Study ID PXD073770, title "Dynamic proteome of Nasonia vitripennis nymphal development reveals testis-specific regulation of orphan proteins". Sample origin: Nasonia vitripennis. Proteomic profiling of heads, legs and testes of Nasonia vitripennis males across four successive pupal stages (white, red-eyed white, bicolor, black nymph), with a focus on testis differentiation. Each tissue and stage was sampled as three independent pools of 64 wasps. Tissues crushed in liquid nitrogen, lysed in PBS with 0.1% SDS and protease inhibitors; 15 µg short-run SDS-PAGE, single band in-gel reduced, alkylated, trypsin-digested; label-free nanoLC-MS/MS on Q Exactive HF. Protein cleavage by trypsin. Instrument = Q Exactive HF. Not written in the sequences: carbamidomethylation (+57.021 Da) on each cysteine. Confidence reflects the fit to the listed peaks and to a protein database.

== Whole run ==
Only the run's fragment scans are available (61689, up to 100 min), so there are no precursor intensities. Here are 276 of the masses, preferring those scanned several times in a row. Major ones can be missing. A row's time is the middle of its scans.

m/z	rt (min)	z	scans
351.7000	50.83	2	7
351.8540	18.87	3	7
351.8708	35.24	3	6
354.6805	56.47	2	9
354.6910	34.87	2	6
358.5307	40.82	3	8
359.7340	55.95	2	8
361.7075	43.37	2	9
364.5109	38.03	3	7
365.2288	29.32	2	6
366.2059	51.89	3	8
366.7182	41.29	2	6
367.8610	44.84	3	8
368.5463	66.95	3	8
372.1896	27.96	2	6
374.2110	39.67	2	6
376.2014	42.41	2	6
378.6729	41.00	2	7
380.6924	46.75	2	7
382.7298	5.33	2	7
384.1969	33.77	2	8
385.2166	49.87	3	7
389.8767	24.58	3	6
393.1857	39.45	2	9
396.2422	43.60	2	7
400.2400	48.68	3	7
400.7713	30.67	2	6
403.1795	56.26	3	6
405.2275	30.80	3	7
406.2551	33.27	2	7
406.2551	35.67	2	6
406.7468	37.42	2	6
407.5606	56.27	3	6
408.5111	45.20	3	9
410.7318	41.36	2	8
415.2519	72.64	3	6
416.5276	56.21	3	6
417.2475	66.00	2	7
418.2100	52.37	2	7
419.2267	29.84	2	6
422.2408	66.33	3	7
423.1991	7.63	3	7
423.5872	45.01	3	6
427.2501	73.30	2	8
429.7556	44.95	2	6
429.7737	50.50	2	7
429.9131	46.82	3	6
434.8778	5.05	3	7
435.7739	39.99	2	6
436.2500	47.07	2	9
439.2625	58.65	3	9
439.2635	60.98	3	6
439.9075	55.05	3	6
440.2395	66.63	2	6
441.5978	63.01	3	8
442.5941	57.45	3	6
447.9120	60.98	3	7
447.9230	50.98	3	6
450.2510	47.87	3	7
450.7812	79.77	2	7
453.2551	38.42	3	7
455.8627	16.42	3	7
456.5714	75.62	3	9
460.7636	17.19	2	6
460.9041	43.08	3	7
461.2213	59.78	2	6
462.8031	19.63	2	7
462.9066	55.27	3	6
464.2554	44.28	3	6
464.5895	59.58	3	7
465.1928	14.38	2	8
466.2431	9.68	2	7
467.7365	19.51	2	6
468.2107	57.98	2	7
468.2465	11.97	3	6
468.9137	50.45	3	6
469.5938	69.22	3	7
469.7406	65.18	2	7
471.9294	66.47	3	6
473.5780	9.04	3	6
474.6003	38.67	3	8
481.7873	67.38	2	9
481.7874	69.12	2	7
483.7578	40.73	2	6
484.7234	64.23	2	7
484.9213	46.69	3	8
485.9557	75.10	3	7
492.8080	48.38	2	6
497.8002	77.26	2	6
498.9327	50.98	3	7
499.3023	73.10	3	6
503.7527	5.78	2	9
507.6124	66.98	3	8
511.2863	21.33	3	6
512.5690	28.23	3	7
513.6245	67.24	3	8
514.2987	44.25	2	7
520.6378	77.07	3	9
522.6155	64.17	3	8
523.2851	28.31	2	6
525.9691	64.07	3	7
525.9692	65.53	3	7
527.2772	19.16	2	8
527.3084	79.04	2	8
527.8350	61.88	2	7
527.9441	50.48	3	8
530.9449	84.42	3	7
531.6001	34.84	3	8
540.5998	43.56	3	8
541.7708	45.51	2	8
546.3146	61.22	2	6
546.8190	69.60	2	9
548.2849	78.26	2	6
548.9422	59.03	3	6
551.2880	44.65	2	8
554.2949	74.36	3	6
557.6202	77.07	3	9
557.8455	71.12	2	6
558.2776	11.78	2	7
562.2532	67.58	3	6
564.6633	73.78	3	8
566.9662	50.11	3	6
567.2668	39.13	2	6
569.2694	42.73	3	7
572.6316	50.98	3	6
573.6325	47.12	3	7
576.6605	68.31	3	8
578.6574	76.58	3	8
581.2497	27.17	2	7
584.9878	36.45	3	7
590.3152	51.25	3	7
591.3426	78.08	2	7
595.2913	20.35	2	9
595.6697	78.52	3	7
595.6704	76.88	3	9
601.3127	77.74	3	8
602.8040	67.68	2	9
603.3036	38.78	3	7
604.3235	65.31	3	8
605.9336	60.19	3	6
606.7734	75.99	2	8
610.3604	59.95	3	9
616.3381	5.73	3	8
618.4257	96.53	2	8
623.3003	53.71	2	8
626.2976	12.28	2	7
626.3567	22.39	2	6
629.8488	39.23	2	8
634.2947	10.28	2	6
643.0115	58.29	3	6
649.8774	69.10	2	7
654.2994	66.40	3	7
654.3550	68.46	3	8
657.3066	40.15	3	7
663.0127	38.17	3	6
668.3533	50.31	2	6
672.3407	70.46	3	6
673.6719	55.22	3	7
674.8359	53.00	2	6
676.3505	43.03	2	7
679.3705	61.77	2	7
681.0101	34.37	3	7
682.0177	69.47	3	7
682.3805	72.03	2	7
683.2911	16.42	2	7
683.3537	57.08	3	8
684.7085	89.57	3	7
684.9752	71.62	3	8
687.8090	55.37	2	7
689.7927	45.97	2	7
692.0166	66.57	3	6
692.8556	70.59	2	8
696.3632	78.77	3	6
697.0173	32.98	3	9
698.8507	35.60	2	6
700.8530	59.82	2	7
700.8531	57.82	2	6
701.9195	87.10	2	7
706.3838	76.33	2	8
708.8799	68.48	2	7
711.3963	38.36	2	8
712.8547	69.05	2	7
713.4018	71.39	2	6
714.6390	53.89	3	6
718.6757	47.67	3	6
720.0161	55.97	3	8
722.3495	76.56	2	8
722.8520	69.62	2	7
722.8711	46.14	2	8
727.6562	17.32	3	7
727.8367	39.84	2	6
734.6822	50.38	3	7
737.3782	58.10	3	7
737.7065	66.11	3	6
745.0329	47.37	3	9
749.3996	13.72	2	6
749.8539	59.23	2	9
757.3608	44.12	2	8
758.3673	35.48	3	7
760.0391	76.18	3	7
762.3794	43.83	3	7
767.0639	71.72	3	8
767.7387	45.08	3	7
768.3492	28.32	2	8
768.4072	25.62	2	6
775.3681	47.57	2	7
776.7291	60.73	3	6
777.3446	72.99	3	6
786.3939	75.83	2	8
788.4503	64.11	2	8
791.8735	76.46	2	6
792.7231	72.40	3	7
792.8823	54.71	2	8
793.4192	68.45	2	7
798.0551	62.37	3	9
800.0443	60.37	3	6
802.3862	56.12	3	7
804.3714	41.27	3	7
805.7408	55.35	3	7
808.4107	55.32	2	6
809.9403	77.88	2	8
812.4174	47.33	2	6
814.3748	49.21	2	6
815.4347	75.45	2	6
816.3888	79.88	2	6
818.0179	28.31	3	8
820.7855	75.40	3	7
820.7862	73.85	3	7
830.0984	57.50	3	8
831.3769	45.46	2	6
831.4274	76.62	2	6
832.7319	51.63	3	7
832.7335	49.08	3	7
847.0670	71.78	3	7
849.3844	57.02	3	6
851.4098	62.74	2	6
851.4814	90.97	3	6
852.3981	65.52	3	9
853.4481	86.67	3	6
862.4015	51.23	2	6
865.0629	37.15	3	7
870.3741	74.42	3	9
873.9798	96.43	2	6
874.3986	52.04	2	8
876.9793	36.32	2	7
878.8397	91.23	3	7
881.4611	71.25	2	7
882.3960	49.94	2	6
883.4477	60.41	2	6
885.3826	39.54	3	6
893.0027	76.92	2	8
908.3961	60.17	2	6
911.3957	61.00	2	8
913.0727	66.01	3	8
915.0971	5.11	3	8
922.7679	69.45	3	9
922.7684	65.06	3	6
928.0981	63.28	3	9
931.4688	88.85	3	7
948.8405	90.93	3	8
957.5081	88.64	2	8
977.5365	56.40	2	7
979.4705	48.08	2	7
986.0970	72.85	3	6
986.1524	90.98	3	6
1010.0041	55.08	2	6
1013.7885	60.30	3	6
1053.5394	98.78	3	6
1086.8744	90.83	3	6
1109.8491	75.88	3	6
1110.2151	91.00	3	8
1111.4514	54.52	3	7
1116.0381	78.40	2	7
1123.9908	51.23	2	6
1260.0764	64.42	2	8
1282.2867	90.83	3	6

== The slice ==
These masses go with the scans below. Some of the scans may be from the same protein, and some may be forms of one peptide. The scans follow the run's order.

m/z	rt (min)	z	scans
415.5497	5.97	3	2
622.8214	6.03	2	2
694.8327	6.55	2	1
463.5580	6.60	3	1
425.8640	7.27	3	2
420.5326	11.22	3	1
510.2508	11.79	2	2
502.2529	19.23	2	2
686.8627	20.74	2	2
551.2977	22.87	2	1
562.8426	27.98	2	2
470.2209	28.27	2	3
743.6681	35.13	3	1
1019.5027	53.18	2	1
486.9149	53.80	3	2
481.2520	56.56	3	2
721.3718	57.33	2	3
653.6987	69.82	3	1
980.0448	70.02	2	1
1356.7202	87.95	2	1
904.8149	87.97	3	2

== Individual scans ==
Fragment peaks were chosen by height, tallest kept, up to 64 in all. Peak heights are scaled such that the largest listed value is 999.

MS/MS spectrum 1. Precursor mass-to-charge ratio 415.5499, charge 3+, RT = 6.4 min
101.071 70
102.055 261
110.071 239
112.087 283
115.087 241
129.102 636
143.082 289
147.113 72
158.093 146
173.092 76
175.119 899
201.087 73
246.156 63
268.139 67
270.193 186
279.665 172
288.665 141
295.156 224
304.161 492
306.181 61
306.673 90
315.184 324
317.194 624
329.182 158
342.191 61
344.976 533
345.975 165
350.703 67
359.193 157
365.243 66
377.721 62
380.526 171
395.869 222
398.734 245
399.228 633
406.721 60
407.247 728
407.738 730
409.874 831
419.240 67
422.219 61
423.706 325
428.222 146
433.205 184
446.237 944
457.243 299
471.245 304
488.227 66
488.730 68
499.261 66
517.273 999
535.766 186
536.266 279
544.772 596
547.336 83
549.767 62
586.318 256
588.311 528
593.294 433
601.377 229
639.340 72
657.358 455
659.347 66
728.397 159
Candidate sequences:
1) RLEQEREER (99%)
From: Eukaryotic translation initiation factor 3 subunit A (100116055, A0A7M7GFH7)
Annotation:
101.071: imm. Q
102.055: imm. E
112.087: imm. R-NH3
158.093: y1-NH3
175.119: y1
270.193: b2
295.156: y4^2+
304.161: y2
399.228: b3
406.721: b6^2+
409.874: p-NH3^3+
423.706: y6^2+
433.205: y3
471.245: b7^2+
488.227: y7^2+
488.730: y7^2+ iso1
535.766: b8^2+
536.266: y8-NH3^2+
544.772: y8^2+

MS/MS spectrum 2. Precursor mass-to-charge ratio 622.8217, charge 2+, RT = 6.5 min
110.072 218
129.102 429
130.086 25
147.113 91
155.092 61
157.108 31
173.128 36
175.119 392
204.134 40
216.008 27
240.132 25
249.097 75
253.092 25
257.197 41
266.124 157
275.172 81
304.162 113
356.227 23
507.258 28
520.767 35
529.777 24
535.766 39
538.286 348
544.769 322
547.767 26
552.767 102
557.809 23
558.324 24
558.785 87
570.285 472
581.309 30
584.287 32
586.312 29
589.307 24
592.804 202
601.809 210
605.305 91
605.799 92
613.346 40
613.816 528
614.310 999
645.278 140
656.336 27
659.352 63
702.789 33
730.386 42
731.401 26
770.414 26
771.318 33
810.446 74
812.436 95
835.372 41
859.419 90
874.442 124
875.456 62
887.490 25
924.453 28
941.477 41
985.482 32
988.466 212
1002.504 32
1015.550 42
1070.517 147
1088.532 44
Same neutral mass as scan 1, in a different charge state and at about the same time. Shared peaks include that scan's b8^2+, y1, y2 and y8^2+.
Candidate sequences:
1) RLEQEREER (99%)
From: Eukaryotic translation initiation factor 3 subunit A (100116055, A0A7M7GFH7)
Annotation:
157.108: y1-H2O
175.119: y1
304.162: y2
535.766: b8^2+
544.769: y8^2+
589.307: y4
613.816: p-H2O^2+
614.310: p-NH3^2+
656.336: b5
812.436: b6
924.453: b7-NH3
941.477: b7
1070.517: b8
1088.532: y8
Likely also present: KVQKENIQAGK [z=2] - y1 147.113, y2 204.134, y3 275.172, b3 356.227, y8 887.490, y9 1015.550

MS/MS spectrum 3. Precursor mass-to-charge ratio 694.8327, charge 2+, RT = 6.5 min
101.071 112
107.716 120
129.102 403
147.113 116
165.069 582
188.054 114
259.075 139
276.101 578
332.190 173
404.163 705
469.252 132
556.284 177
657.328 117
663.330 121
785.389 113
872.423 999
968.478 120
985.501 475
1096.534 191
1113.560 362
Candidate sequences:
1) M[+15.9949]QQISQTSHGQK (99%)
From: Eukaryotic translation initiation factor 3 subunit A (100116055, A0A7M7GFH7)
Annotation:
101.071: imm. Q
129.102: y1-H2O
147.113: y1
259.075: b2-NH3
276.101: b2
332.190: y3
404.163: b3
469.252: y4
556.284: y5
657.328: y6
785.389: y7
872.423: y8
968.478: y9-NH3
985.501: y9
1096.534: y10-NH3
1113.560: y10

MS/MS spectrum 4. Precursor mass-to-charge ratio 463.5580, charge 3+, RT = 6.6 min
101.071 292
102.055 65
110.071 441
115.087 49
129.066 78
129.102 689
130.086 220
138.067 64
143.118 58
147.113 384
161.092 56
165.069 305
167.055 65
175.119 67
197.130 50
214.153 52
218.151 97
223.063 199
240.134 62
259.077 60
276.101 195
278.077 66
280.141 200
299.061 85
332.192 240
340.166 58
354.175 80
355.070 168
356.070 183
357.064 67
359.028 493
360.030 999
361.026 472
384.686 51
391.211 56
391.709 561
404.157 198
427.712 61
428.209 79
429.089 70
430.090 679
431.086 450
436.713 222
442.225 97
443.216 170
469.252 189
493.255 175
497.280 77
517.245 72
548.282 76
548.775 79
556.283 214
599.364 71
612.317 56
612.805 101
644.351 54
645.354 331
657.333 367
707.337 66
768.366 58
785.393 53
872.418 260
The same neutral mass as scan 3, in a different charge state and at about the same time. The peaks in common include that scan's b3, y1, y3, y4, y5, y6, y7 and y8.
Candidate sequences:
1) M[+15.9949]QQISQTSHGQK (99%)
From: Eukaryotic translation initiation factor 3 subunit A (100116055, A0A7M7GFH7)
Annotation:
101.071: imm. Q
110.071: imm. H
129.102: y1-H2O
130.086: y1-NH3
147.113: y1
259.077: b2-NH3
276.101: b2
332.192: y3
384.686: y7-NH3^2+
404.157: b3
427.712: y8-H2O^2+
436.713: y8^2+
442.225: p-CH4SO^3+
469.252: y4
493.255: y9^2+
517.245: b4
548.282: y10-H2O^2+
548.775: y10-NH3^2+
556.283: y5
612.317: y11-H2O^2+
612.805: y11-NH3^2+
657.333: y6
768.366: y7-NH3
785.393: y7
872.418: y8

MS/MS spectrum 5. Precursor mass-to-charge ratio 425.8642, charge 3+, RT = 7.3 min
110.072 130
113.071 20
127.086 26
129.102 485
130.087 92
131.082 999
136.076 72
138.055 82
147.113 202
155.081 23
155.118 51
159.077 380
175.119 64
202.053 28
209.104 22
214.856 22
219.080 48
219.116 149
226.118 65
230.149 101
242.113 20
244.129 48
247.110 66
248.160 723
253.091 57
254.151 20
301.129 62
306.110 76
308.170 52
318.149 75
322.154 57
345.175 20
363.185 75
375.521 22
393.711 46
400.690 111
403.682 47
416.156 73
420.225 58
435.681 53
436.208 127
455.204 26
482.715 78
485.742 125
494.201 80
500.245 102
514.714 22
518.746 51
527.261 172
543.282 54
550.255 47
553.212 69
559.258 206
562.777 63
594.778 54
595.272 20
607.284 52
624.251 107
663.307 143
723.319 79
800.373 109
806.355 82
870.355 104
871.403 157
Candidate sequences:
1) SAM[+15.9949]VAHYHDTK (99%)
From: Eukaryotic translation initiation factor 3 subunit A (100116055, A0A7M7GFH7)
Annotation:
110.072: imm. H
129.102: y1-H2O
130.087: y1-NH3
131.082: a2
136.076: imm. Y
147.113: y1
159.077: b2
209.104: internal AH
219.080: internal AM[+15.9949]
219.116: internal M[+15.9949]V-CO
230.149: y2-H2O
242.113: y4-NH3^2+
247.110: internal M[+15.9949]V
248.160: y2
253.091: internal HD
301.129: internal HY
306.110: b3
308.170: internal VAH
318.149: internal AM[+15.9949]V
345.175: y3-H2O
363.185: y3
400.690: y6^2+
416.156: internal YHD
436.208: y7^2+
455.204: internal M[+15.9949]VAH
485.742: y8^2+
500.245: y4
514.714: b9^2+
527.261: y9-CH4SO^2+
550.255: y9-H2O^2+
553.212: internal HYHD
559.258: y9^2+
562.777: y10-CH4SO^2+
594.778: y10^2+
595.272: b6-H2O
663.307: y5
800.373: y6
871.403: y7

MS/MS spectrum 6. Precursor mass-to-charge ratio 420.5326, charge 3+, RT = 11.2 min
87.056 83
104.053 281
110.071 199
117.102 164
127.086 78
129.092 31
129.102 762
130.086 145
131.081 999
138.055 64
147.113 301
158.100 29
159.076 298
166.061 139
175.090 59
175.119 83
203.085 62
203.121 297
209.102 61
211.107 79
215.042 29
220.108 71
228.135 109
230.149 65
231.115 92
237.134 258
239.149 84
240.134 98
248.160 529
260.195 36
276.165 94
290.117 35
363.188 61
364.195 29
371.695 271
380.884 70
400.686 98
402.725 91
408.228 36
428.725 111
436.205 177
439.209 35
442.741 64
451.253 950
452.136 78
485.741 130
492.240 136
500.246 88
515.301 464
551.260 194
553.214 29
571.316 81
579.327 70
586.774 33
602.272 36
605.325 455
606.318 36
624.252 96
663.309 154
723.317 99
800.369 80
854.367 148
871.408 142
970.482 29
Relative to scan 5, this peptide measures about 15.99 Da lighter. The peaks in common include scan 5's y3, y4, y5, y6, y6^2+, y7, y7^2+ and y8^2+. Moved by the same mass, divided by the ion's charge: scan 5's b3 to 290.117, y9^2+ to 551.260, y10^2+ to 586.774.
Candidate sequences:
1) SAMVAHYHDTK (99%)
From: Eukaryotic translation initiation factor 3 subunit A (100116055, A0A7M7GFH7)
Annotation:
104.053: imm. M
110.071: imm. H
129.102: y1-H2O
130.086: y1-NH3
131.081: a2
147.113: y1
159.076: b2
175.090: internal AM-CO
203.085: internal AM
203.121: internal MV-CO
209.102: internal AH
230.149: y2-H2O
231.115: internal MV
248.160: y2
290.117: b3
363.188: y3
400.686: y6^2+
436.205: y7^2+
439.209: internal MVAH
485.741: y8^2+
500.246: y4
551.260: y9^2+
553.214: internal HYHD
586.774: y10^2+
663.309: y5
800.369: y6
871.408: y7
970.482: y8

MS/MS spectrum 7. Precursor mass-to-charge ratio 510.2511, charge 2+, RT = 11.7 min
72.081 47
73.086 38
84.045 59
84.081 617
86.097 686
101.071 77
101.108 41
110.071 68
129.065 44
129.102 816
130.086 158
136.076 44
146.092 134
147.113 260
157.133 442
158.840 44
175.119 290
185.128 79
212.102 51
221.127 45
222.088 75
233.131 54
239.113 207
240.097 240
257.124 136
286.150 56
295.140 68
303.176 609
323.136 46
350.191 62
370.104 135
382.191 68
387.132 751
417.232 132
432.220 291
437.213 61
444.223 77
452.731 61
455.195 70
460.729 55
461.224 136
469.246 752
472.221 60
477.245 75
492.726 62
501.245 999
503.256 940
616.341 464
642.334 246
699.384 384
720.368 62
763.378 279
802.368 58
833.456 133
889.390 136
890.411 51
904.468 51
Candidate sequences:
1) QQM[+15.9949]IAEQR (99%)
From: Eukaryotic translation initiation factor 3 subunit A (100116055, A0A7M7GFH7)
Annotation:
84.045: imm. E-H2O
86.097: imm. L/I
101.071: a1
157.133: internal IA-CO
175.119: y1
185.128: internal IA
239.113: b2-H2O
240.097: b2-NH3
257.124: b2
286.150: y2-NH3
303.176: y2
350.191: y6-CH4SO^2+
382.191: y6^2+
387.132: b3-NH3
432.220: y3
437.213: y7-H2O^2+
501.245: p-H2O^2+
503.256: y4
616.341: y5
763.378: y6

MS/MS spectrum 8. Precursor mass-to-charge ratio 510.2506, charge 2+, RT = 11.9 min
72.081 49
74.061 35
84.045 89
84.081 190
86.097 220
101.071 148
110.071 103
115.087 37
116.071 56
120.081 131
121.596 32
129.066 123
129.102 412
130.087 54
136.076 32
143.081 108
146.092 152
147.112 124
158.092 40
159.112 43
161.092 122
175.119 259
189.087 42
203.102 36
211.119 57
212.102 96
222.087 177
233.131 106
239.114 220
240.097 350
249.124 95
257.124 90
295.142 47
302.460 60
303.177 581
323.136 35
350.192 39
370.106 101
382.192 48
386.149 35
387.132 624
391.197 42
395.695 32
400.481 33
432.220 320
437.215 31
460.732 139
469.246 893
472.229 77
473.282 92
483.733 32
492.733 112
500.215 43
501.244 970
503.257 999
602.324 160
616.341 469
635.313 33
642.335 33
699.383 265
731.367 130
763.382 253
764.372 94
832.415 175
The same precursor as scan 7 and at about the same time. The peaks in common include scan 7's b2, y1, y2, y3, y4, y5, y6 and y6^2+.
Candidate sequences:
1) QQM[+15.9949]IAEQR (99%)
From: Eukaryotic translation initiation factor 3 subunit A (100116055, A0A7M7GFH7)
Annotation:
84.045: imm. E-H2O
86.097: imm. L/I
101.071: a1
158.092: y1-NH3
175.119: y1
239.114: b2-H2O
240.097: b2-NH3
257.124: b2
303.177: y2
350.192: y6-CH4SO^2+
382.192: y6^2+
386.149: b3-H2O
387.132: b3-NH3
432.220: y3
437.215: y7-H2O^2+
500.215: b4-NH3
501.244: p-H2O^2+
503.257: y4
616.341: y5
699.383: y6-CH4SO
763.382: y6

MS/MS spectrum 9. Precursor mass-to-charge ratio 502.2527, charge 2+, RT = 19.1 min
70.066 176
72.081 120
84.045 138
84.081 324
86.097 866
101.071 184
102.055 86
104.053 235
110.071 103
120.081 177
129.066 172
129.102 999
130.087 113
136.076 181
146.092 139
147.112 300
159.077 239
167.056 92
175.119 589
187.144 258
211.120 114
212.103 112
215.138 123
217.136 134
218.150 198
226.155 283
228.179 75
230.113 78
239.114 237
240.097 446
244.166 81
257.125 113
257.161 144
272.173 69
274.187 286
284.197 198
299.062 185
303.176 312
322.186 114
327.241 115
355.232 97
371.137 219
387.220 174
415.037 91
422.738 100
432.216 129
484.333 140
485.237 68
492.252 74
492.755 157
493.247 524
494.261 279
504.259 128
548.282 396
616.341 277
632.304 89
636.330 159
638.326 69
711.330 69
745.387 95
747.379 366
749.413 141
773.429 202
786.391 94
Relative to scan 8, this peptide measures about 16.00 Da lighter. The peaks in common include scan 8's b2, y1, y2, y3 and y5. Shifted by that mass: that scan's y6 to 747.379.
Candidate sequences:
1) QQMIAEQR (99%)
From: Eukaryotic translation initiation factor 3 subunit A (100116055, A0A7M7GFH7)
Annotation:
84.045: imm. E-H2O
86.097: imm. L/I
101.071: a1
102.055: imm. E
104.053: imm. M
175.119: y1
239.114: b2-H2O
240.097: b2-NH3
257.125: b2
303.176: y2
371.137: b3-NH3
432.216: y3
493.247: p-H2O^2+
616.341: y5
747.379: y6

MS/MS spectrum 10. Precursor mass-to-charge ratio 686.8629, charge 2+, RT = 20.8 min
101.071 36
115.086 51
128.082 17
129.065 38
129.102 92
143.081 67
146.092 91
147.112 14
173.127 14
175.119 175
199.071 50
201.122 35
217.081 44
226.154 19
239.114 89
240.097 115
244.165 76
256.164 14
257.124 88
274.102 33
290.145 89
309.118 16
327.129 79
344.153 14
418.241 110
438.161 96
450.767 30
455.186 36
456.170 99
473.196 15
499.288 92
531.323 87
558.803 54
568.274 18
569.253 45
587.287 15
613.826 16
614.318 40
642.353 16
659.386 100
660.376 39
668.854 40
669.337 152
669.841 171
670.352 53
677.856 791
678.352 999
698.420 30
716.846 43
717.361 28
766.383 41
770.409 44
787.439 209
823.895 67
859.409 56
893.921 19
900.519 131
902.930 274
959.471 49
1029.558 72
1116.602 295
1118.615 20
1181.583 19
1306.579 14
Candidate sequences:
1) QQSEIQQIKDR (99%)
From: Eukaryotic translation initiation factor 3 subunit A (100116055, A0A7M7GFH7)
Annotation:
101.071: a1
175.119: y1
199.071: internal SE-H2O
217.081: internal SE
239.114: b2-H2O
240.097: b2-NH3
257.124: b2
290.145: y2
327.129: b3-NH3
344.153: b3
418.241: y3
450.767: y7^2+
455.186: b4-H2O
456.170: b4-NH3
473.196: b4
531.323: y4
558.803: y9^2+
568.274: b5-H2O
569.253: b5-NH3
613.826: y10-H2O^2+
614.318: y10-NH3^2+
642.353: y5-NH3
659.386: y5
677.856: p-H2O^2+
678.352: p-NH3^2+
770.409: y6-NH3
787.439: y6
900.519: y7
1029.558: y8
1116.602: y9
1181.583: b10-NH3

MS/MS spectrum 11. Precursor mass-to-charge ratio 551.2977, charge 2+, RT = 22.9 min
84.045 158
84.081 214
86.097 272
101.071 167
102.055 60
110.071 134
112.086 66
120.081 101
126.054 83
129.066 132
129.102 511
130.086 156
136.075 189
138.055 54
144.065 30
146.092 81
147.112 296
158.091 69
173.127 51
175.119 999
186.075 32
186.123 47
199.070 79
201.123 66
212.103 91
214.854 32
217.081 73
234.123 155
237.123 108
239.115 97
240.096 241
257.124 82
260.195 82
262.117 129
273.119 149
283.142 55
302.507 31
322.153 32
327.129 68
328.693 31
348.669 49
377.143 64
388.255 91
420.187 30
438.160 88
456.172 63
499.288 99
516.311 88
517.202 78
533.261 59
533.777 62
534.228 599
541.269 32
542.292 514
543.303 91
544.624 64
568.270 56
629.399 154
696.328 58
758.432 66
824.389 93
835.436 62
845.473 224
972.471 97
Against scan 10, this peptide measures about 271.13 Da lighter. The peaks in common include scan 10's b2. Moved by the same mass: that scan's y3 to 147.112 (y1 here), y4 to 260.195 (y2 here), y5 to 388.255 (y3 here), y6 to 516.311 (y4 here), y7 to 629.399 (y5 here).
Candidate sequences:
1) QQSEIQQIK (99%)
From: Eukaryotic translation initiation factor 3 subunit A (100116055, A0A7M7GFH7)
Annotation:
84.045: imm. E-H2O
84.081: imm. K-NH3
86.097: imm. L/I
101.071: a1
102.055: imm. E
129.102: y1-H2O
130.086: y1-NH3
147.112: y1
239.115: b2-H2O
240.096: b2-NH3
257.124: b2
260.195: y2
327.129: b3-NH3
388.255: y3
456.172: b4-NH3
499.288: y4-NH3
516.311: y4
542.292: p-H2O^2+
568.270: b5-H2O
629.399: y5
696.328: b6-H2O
758.432: y6
824.389: b7-H2O
845.473: y7

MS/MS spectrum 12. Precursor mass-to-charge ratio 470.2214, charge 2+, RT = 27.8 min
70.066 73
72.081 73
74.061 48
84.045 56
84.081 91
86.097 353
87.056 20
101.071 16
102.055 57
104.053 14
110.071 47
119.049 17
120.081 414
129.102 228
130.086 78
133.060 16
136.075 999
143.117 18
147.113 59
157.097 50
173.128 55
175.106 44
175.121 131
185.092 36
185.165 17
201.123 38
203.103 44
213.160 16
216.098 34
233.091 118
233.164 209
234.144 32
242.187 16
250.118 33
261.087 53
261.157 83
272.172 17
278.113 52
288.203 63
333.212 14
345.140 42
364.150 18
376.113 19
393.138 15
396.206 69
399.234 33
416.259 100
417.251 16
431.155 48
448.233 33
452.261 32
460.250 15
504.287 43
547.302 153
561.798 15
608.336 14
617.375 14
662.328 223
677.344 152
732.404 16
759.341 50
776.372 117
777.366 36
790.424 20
Candidate sequences:
1) YNDMQIR (99%)
From: Eukaryotic translation initiation factor 3 subunit A (100116055, A0A7M7GFH7)
Annotation:
84.045: imm. Q-NH3
86.097: imm. L/I
87.056: imm. N
101.071: imm. Q
104.053: imm. M
136.075: imm. Y
175.121: y1
250.118: a2
261.087: b2-NH3
278.113: b2
288.203: y2
376.113: b3-NH3
393.138: b3
399.234: y3-NH3
416.259: y3
547.302: y4
662.328: y5
759.341: y6-NH3
776.372: y6

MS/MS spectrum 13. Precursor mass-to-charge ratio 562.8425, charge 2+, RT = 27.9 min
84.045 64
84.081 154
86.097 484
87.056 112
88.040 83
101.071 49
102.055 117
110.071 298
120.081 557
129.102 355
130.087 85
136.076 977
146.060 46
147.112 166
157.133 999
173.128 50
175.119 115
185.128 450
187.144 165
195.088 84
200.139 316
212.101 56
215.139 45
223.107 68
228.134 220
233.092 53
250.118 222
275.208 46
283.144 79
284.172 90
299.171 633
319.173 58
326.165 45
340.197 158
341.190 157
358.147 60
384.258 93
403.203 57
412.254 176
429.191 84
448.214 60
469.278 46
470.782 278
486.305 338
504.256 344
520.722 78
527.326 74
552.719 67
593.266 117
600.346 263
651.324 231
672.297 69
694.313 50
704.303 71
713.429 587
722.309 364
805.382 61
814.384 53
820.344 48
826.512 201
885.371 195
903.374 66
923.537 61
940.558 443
Candidate sequences:
1) AINIINPNKK (99%)
From: Eukaryotic translation initiation factor 3 subunit A (100116055, A0A7M7GFH7)
Annotation:
84.081: imm. K-NH3
86.097: imm. L/I
87.056: imm. N
129.102: y1-H2O
130.087: y1-NH3
147.112: y1
157.133: a2
185.128: b2
200.139: internal IN-CO
212.101: internal NP
228.134: internal IN
275.208: y2
299.171: b3
340.197: internal PNK
384.258: a4
412.254: b4
469.278: y4-NH3
470.782: y8^2+
486.305: y4
527.326: y9^2+
600.346: y5
713.429: y6
826.512: y7
923.537: y8-NH3
940.558: y8

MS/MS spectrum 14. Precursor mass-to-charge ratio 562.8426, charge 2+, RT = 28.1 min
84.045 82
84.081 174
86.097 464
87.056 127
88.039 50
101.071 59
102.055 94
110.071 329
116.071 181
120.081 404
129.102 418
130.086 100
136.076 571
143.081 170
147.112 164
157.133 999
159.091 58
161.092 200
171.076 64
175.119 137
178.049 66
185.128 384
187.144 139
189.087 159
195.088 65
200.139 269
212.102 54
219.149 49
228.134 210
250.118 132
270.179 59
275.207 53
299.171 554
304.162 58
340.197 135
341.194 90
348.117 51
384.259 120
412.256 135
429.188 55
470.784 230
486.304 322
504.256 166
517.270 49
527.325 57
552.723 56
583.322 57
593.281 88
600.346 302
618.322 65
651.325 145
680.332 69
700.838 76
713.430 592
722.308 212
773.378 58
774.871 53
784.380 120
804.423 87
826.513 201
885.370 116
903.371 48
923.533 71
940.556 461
The same precursor as scan 13 and at about the same time. Recurring here: scan 13's y2, y4, y5, y6, y7, y8, y8^2+ and y9^2+.
Candidate sequences:
1) AINIINPNKK (99%)
From: Eukaryotic translation initiation factor 3 subunit A (100116055, A0A7M7GFH7)
Annotation:
84.081: imm. K-NH3
86.097: imm. L/I
87.056: imm. N
129.102: y1-H2O
130.086: y1-NH3
147.112: y1
157.133: a2
185.128: b2
200.139: internal IN-CO
212.102: internal NP
228.134: internal IN
275.207: y2
299.171: b3
340.197: internal PNK
384.259: a4
412.256: b4
470.784: y8^2+
486.304: y4
527.325: y9^2+
583.322: y5-NH3
600.346: y5
713.430: y6
826.513: y7
923.533: y8-NH3
940.556: y8

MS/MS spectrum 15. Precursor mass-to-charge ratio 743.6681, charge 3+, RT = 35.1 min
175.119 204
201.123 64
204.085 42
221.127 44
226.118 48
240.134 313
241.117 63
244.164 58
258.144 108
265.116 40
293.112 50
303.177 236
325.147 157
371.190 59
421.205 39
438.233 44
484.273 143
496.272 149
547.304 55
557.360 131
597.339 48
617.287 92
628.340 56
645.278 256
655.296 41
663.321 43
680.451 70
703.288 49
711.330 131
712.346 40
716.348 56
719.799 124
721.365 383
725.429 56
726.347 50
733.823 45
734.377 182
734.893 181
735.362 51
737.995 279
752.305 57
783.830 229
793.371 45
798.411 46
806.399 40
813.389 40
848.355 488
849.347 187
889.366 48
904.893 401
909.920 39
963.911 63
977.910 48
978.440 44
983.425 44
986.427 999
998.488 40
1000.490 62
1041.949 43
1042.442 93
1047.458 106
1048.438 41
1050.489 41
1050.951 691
Candidate sequences:
1) KEYIEQMNSMREEEEQR (99%)
From: Eukaryotic translation initiation factor 3 subunit A (100116055, A0A7M7GFH7)
Annotation:
175.119: y1
240.134: b2-H2O
241.117: b2-NH3
258.144: b2
265.116: internal EY-CO
293.112: internal EY
303.177: y2
371.190: internal IEQ
421.205: b3
645.278: y10-H2O^2+
719.799: y11^2+
737.995: p-NH3^3+
783.830: y12^2+
848.355: y13^2+
904.893: y14^2+
963.911: b15^2+
977.910: y15-NH3^2+
986.427: y15^2+
1041.949: y16-H2O^2+
1042.442: y16-NH3^2+
1050.951: y16^2+

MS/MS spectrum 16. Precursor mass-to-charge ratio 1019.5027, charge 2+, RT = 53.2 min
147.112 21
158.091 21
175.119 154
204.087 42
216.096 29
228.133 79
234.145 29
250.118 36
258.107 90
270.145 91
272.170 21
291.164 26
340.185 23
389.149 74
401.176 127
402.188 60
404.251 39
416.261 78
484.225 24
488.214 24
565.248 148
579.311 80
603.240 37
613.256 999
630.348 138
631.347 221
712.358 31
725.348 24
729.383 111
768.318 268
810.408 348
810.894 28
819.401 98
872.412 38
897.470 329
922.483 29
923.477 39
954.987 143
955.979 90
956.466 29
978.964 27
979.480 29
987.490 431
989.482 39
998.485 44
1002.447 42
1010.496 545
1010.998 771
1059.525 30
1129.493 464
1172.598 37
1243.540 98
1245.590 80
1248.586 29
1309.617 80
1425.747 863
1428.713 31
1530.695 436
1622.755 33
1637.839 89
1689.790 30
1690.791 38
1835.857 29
Candidate sequences:
1) EDRPDGPVLQAMPSEQIR (99%)
From: Eukaryotic translation initiation factor 3 subunit A (100116055, A0A7M7GFH7)
Annotation:
158.091: y1-NH3
175.119: y1
258.107: internal EQ
401.176: b3
416.261: y3
579.311: internal PDGPVL
613.256: b5
712.358: y6-NH3
729.383: y6
810.408: y15-H2O^2+
810.894: y15-NH3^2+
897.470: y16^2+
954.987: y17^2+
979.480: b9
1010.496: p-H2O^2+
1010.998: p-NH3^2+
1059.525: y9
1172.598: y10
1309.617: b12
1425.747: y13
1622.755: b15
1637.839: y15

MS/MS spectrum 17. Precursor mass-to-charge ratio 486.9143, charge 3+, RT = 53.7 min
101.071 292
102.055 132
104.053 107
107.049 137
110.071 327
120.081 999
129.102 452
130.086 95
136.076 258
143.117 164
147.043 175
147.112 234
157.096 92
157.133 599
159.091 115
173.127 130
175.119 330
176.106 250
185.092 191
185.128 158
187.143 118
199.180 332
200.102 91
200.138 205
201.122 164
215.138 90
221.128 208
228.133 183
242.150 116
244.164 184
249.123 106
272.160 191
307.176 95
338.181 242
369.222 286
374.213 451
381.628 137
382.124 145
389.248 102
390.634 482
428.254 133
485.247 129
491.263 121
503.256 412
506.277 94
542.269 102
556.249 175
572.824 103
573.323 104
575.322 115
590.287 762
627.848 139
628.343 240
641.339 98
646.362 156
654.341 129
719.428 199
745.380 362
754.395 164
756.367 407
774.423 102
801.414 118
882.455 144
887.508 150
Candidate sequences:
1) SIHFGVDLSEAQR (99%)
From: Eukaryotic translation initiation factor 3 subunit A (100116055, A0A7M7GFH7)
Annotation:
101.071: imm. Q
102.055: imm. E
110.071: imm. H
120.081: imm. F
173.127: a2
175.119: y1
201.122: b2
338.181: b3
374.213: y3
485.247: b4
503.256: y4
542.269: b5
590.287: y5
641.339: b6
756.367: b7
Likely also present: ALQASVLQAWGGKK [z=3] - y1 147.112, b2 185.128, y4 389.248, y6 646.362, y7 774.423, y8 887.508

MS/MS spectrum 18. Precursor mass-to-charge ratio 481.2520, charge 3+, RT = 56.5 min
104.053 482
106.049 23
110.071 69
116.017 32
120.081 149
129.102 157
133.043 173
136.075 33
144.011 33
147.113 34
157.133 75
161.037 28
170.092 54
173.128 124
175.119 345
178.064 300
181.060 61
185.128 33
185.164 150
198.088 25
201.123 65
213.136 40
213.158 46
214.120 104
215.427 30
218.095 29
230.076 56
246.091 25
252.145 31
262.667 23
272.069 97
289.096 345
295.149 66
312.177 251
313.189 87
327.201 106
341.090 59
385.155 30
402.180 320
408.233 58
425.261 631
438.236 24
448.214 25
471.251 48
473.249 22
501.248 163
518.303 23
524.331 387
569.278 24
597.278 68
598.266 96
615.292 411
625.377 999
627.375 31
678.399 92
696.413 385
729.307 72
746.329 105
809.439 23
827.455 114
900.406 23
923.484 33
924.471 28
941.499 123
Candidate sequences:
1) CQLVNMATVLHR (99%)
From: Eukaryotic translation initiation factor 3 subunit A (100116055, A0A7M7GFH7)
Annotation:
104.053: imm. M
110.071: imm. H
133.043: a1
173.128: internal TV-CO
175.119: y1
185.164: internal LV-CO
201.123: internal TV
213.136: y3^2+
213.158: internal LV
214.120: internal VN
218.095: internal NM-CO
246.091: internal NM
262.667: y4^2+
272.069: b2-NH3
289.096: b2
295.149: y2-NH3
312.177: y2
313.189: y5^2+
327.201: internal LVN
385.155: b3-NH3
402.180: b3
408.233: y3-NH3
425.261: y3
471.251: y8^2+
473.249: a4
501.248: b4
524.331: y4
597.278: b5-H2O
598.266: b5-NH3
615.292: b5
625.377: y5
678.399: y6-H2O
696.413: y6
729.307: b6-NH3
746.329: b6
809.439: y7-H2O
827.455: y7
900.406: b8-H2O
923.484: y8-H2O
924.471: y8-NH3
941.499: y8

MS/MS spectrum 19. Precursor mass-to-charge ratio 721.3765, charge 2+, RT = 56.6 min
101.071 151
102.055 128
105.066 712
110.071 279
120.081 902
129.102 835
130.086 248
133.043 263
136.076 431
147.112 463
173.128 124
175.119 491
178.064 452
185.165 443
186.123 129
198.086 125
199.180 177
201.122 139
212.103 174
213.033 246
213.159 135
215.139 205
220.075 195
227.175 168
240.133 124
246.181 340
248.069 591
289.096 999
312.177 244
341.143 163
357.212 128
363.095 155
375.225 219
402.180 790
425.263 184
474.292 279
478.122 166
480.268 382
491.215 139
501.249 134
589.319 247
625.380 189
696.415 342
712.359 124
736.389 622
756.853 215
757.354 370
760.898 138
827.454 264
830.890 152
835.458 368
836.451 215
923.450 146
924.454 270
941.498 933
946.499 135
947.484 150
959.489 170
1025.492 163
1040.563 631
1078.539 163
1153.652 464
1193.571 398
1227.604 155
Same neutral mass as scan 18, at another charge and at about the same time. The peaks in common include that scan's b4, y1, y2, y3, y5, y6, y7 and y8.
Candidate sequences:
1) CQLVNMATVLHR (99%)
From: Eukaryotic translation initiation factor 3 subunit A (100116055, A0A7M7GFH7)
Annotation:
101.071: imm. Q
110.071: imm. H
133.043: a1
175.119: y1
289.096: b2
312.177: y2
402.180: b3
425.263: y3
501.249: b4
625.380: y5
696.415: y6
827.454: y7
941.498: y8
1040.563: y9
1153.652: y10

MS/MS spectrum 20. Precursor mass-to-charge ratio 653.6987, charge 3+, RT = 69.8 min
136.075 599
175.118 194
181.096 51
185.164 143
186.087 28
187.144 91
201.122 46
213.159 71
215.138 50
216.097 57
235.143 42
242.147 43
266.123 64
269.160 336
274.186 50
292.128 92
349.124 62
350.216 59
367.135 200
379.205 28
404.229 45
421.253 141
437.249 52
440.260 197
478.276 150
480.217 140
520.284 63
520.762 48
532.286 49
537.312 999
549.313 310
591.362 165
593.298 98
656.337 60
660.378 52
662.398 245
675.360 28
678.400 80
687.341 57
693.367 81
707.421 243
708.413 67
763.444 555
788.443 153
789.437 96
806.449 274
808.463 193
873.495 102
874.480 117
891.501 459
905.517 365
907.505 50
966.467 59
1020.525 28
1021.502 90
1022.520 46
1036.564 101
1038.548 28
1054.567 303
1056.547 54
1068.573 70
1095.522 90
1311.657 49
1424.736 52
Candidate sequences:
1) LVHQISQVYQTIQFVR (99%)
From: Eukaryotic translation initiation factor 3 subunit A (100116055, A0A7M7GFH7)
Annotation:
136.075: imm. Y
175.118: y1
185.164: a2
187.144: internal TI-CO
201.122: internal IS
213.159: b2
215.138: internal TI
216.097: internal SQ
242.147: internal QI
266.123: internal HQ
274.186: y2
292.128: internal YQ
350.216: b3
379.205: internal HQI
404.229: y3-NH3
421.253: y3
437.249: y7-H2O^2+
478.276: b4
532.286: y4-NH3
549.313: y4
591.362: b5
660.378: b6-H2O
662.398: y5
763.444: y6
788.443: b7-H2O
806.449: b7
873.495: y7-H2O
874.480: y7-NH3
891.501: y7
905.517: b8
1036.564: y8-H2O
1054.567: y8
1068.573: b9
Likely also present: DNHLLGKFDLTGIPPAPR [z=3] - b3 367.135, y4 440.260, b4 480.217, y5 537.312, b5 593.298, y7 707.421, y8 808.463, b12 1311.657

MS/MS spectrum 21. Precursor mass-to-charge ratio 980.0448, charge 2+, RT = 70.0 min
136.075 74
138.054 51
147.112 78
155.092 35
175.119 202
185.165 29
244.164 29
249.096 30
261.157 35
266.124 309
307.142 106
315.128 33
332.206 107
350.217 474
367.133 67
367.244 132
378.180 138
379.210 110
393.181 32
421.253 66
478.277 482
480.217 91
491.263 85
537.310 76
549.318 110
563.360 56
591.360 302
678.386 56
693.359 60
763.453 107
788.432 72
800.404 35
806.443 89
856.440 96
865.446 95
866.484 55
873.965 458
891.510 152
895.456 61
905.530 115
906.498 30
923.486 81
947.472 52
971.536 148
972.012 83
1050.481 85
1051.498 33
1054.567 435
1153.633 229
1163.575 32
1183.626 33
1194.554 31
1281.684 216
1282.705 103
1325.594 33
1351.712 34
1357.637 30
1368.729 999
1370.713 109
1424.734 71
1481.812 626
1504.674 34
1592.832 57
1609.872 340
Same neutral mass as scan 20, in a different charge state and at about the same time. Recurring here: that scan's b7, b8, y1, y3, y4, y6, y7 and y8.
Candidate sequences:
1) LVHQISQVYQTIQFVR (99%)
From: Eukaryotic translation initiation factor 3 subunit A (100116055, A0A7M7GFH7)
Annotation:
136.075: imm. Y
175.119: y1
185.165: a2
266.124: internal HQ
332.206: b3-H2O
350.217: b3
379.210: internal HQI
421.253: y3
478.277: b4
549.318: y4
591.360: b5
678.386: b6
763.453: y6
788.432: b7-H2O
806.443: b7
865.446: y14-NH3^2+
873.965: y14^2+
891.510: y7
905.530: b8
923.486: y15^2+
971.536: p-NH3^2+
1054.567: y8
1153.633: y9
1281.684: y10
1351.712: y11-NH3
1368.729: y11
1481.812: y12
1592.832: y13-NH3
1609.872: y13

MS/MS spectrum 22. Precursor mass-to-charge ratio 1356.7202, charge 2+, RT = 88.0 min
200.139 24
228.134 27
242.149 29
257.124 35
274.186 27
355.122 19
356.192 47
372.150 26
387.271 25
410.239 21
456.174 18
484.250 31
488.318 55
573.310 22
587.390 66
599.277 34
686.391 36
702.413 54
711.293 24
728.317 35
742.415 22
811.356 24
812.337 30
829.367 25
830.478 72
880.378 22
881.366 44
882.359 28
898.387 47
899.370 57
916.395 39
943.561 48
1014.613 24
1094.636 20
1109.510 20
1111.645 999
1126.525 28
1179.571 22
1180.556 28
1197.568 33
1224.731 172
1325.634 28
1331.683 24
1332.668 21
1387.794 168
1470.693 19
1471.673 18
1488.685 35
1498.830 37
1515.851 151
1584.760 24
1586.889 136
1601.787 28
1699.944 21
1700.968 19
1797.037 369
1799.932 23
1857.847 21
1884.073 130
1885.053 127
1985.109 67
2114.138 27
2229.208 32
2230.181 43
Candidate sequences:
1) NLQQDETSPLAQYIPALQDVTLVR (99%)
From: Eukaryotic translation initiation factor 3 subunit A (100116055, A0A7M7GFH7)
Annotation:
200.139: a2
228.134: b2
242.149: internal LQ
257.124: internal QQ
274.186: y2
356.192: b3
372.150: internal QQD
387.271: y3
410.239: internal PLAQ
484.250: b4
488.318: y4
587.390: y5
599.277: b5
686.391: internal PLAQYI
702.413: y6
711.293: b6-NH3
728.317: b6
811.356: b7-H2O
812.337: b7-NH3
829.367: b7
830.478: y7
898.387: b8-H2O
899.370: b8-NH3
916.395: b8
943.561: y8
1109.510: b10-NH3
1111.645: y10
1126.525: b10
1179.571: b11-H2O
1180.556: b11-NH3
1197.568: b11
1224.731: y11
1325.634: b12
1387.794: y12
1470.693: b13-H2O
1471.673: b13-NH3
1488.685: b13
1498.830: y13-NH3
1515.851: y13
1584.760: b14-NH3
1586.889: y14
1601.787: b14
1797.037: y16
1884.073: y17
1985.109: y18
2114.138: y19

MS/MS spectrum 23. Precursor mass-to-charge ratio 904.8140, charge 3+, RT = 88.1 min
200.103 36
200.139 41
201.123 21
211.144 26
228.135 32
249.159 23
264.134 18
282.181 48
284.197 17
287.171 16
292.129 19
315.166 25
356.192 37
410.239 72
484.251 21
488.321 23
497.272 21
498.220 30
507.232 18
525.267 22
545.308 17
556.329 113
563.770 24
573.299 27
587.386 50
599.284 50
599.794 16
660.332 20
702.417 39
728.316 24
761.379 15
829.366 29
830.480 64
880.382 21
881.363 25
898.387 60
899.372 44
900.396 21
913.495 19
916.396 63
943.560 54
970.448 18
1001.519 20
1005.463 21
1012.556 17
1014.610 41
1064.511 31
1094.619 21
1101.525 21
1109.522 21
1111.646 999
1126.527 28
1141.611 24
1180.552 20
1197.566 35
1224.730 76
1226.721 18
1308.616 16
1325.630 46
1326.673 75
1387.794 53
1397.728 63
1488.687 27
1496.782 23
The same neutral mass as scan 22, at another charge and at about the same time. The peaks in common include scan 22's y4, y5, y6, y7, y8, y10, y11 and y12.
Candidate sequences:
1) NLQQDETSPLAQYIPALQDVTLVR (99%)
From: Eukaryotic translation initiation factor 3 subunit A (100116055, A0A7M7GFH7)
Annotation:
200.103: internal AQ
200.139: a2
201.123: internal VT
211.144: internal PL
228.135: b2
264.134: internal QY-CO
282.181: internal PLA
292.129: internal QY
356.192: b3
410.239: internal PLAQ
484.251: b4
488.321: y4
525.267: internal PALQD
556.329: y10^2+
573.299: internal PLAQY
587.386: y5
599.284: b5
702.417: y6
728.316: b6
829.366: b7
830.480: y7
898.387: b8-H2O
899.372: b8-NH3
916.396: b8
943.560: y8
1014.610: y9
1094.619: y10-NH3
1109.522: b10-NH3
1111.646: y10
1126.527: b10
1180.552: b11-NH3
1197.566: b11
1224.730: y11
1308.616: b12-NH3
1325.630: b12
1387.794: y12
1488.687: b13

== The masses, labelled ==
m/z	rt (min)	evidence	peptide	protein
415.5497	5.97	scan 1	RLEQEREER	Eukaryotic translation initiation factor 3 subunit A (A0A7M7GFH7)
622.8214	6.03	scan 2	RLEQEREER	Eukaryotic translation initiation factor 3 subunit A (A0A7M7GFH7)
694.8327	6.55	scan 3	M[+15.9949]QQISQTSHGQK	Eukaryotic translation initiation factor 3 subunit A (A0A7M7GFH7)
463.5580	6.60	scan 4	M[+15.9949]QQISQTSHGQK	Eukaryotic translation initiation factor 3 subunit A (A0A7M7GFH7)
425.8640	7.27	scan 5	SAM[+15.9949]VAHYHDTK	Eukaryotic translation initiation factor 3 subunit A (A0A7M7GFH7)
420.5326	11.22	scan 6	SAMVAHYHDTK	Eukaryotic translation initiation factor 3 subunit A (A0A7M7GFH7)
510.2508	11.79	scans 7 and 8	QQM[+15.9949]IAEQR	Eukaryotic translation initiation factor 3 subunit A (A0A7M7GFH7)
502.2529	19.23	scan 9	QQMIAEQR	Eukaryotic translation initiation factor 3 subunit A (A0A7M7GFH7)
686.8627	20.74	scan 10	QQSEIQQIKDR	Eukaryotic translation initiation factor 3 subunit A (A0A7M7GFH7)
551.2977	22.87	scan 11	QQSEIQQIK	Eukaryotic translation initiation factor 3 subunit A (A0A7M7GFH7)
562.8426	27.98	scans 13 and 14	AINIINPNKK	Eukaryotic translation initiation factor 3 subunit A (A0A7M7GFH7)
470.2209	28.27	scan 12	YNDMQIR	Eukaryotic translation initiation factor 3 subunit A (A0A7M7GFH7)
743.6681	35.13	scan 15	KEYIEQMNSMREEEEQR	Eukaryotic translation initiation factor 3 subunit A (A0A7M7GFH7)
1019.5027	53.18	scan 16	EDRPDGPVLQAMPSEQIR	Eukaryotic translation initiation factor 3 subunit A (A0A7M7GFH7)
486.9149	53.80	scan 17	SIHFGVDLSEAQR	Eukaryotic translation initiation factor 3 subunit A (A0A7M7GFH7)
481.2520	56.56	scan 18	CQLVNMATVLHR	Eukaryotic translation initiation factor 3 subunit A (A0A7M7GFH7)
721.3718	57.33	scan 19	CQLVNMATVLHR	Eukaryotic translation initiation factor 3 subunit A (A0A7M7GFH7)
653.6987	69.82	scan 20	LVHQISQVYQTIQFVR	Eukaryotic translation initiation factor 3 subunit A (A0A7M7GFH7)
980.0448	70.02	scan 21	LVHQISQVYQTIQFVR	Eukaryotic translation initiation factor 3 subunit A (A0A7M7GFH7)
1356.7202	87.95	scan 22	NLQQDETSPLAQYIPALQDVTLVR	Eukaryotic translation initiation factor 3 subunit A (A0A7M7GFH7)
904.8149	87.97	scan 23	NLQQDETSPLAQYIPALQDVTLVR	Eukaryotic translation initiation factor 3 subunit A (A0A7M7GFH7)

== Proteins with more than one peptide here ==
- Scans 1, 2, 3, 4, 5, 6, 7, 8, 9, 10, 11, 12, 13, 14, 15, 16, 17, 18, 19, 20, 21, 22 and 23: 14 peptides of Eukaryotic translation initiation factor 3 subunit A (100116055, A0A7M7GFH7). These scans cover residues 415-454, 477-483, 490-542, 551-561, 579-595, 603-619, 624-634 and 640-651 of its 1083 residues.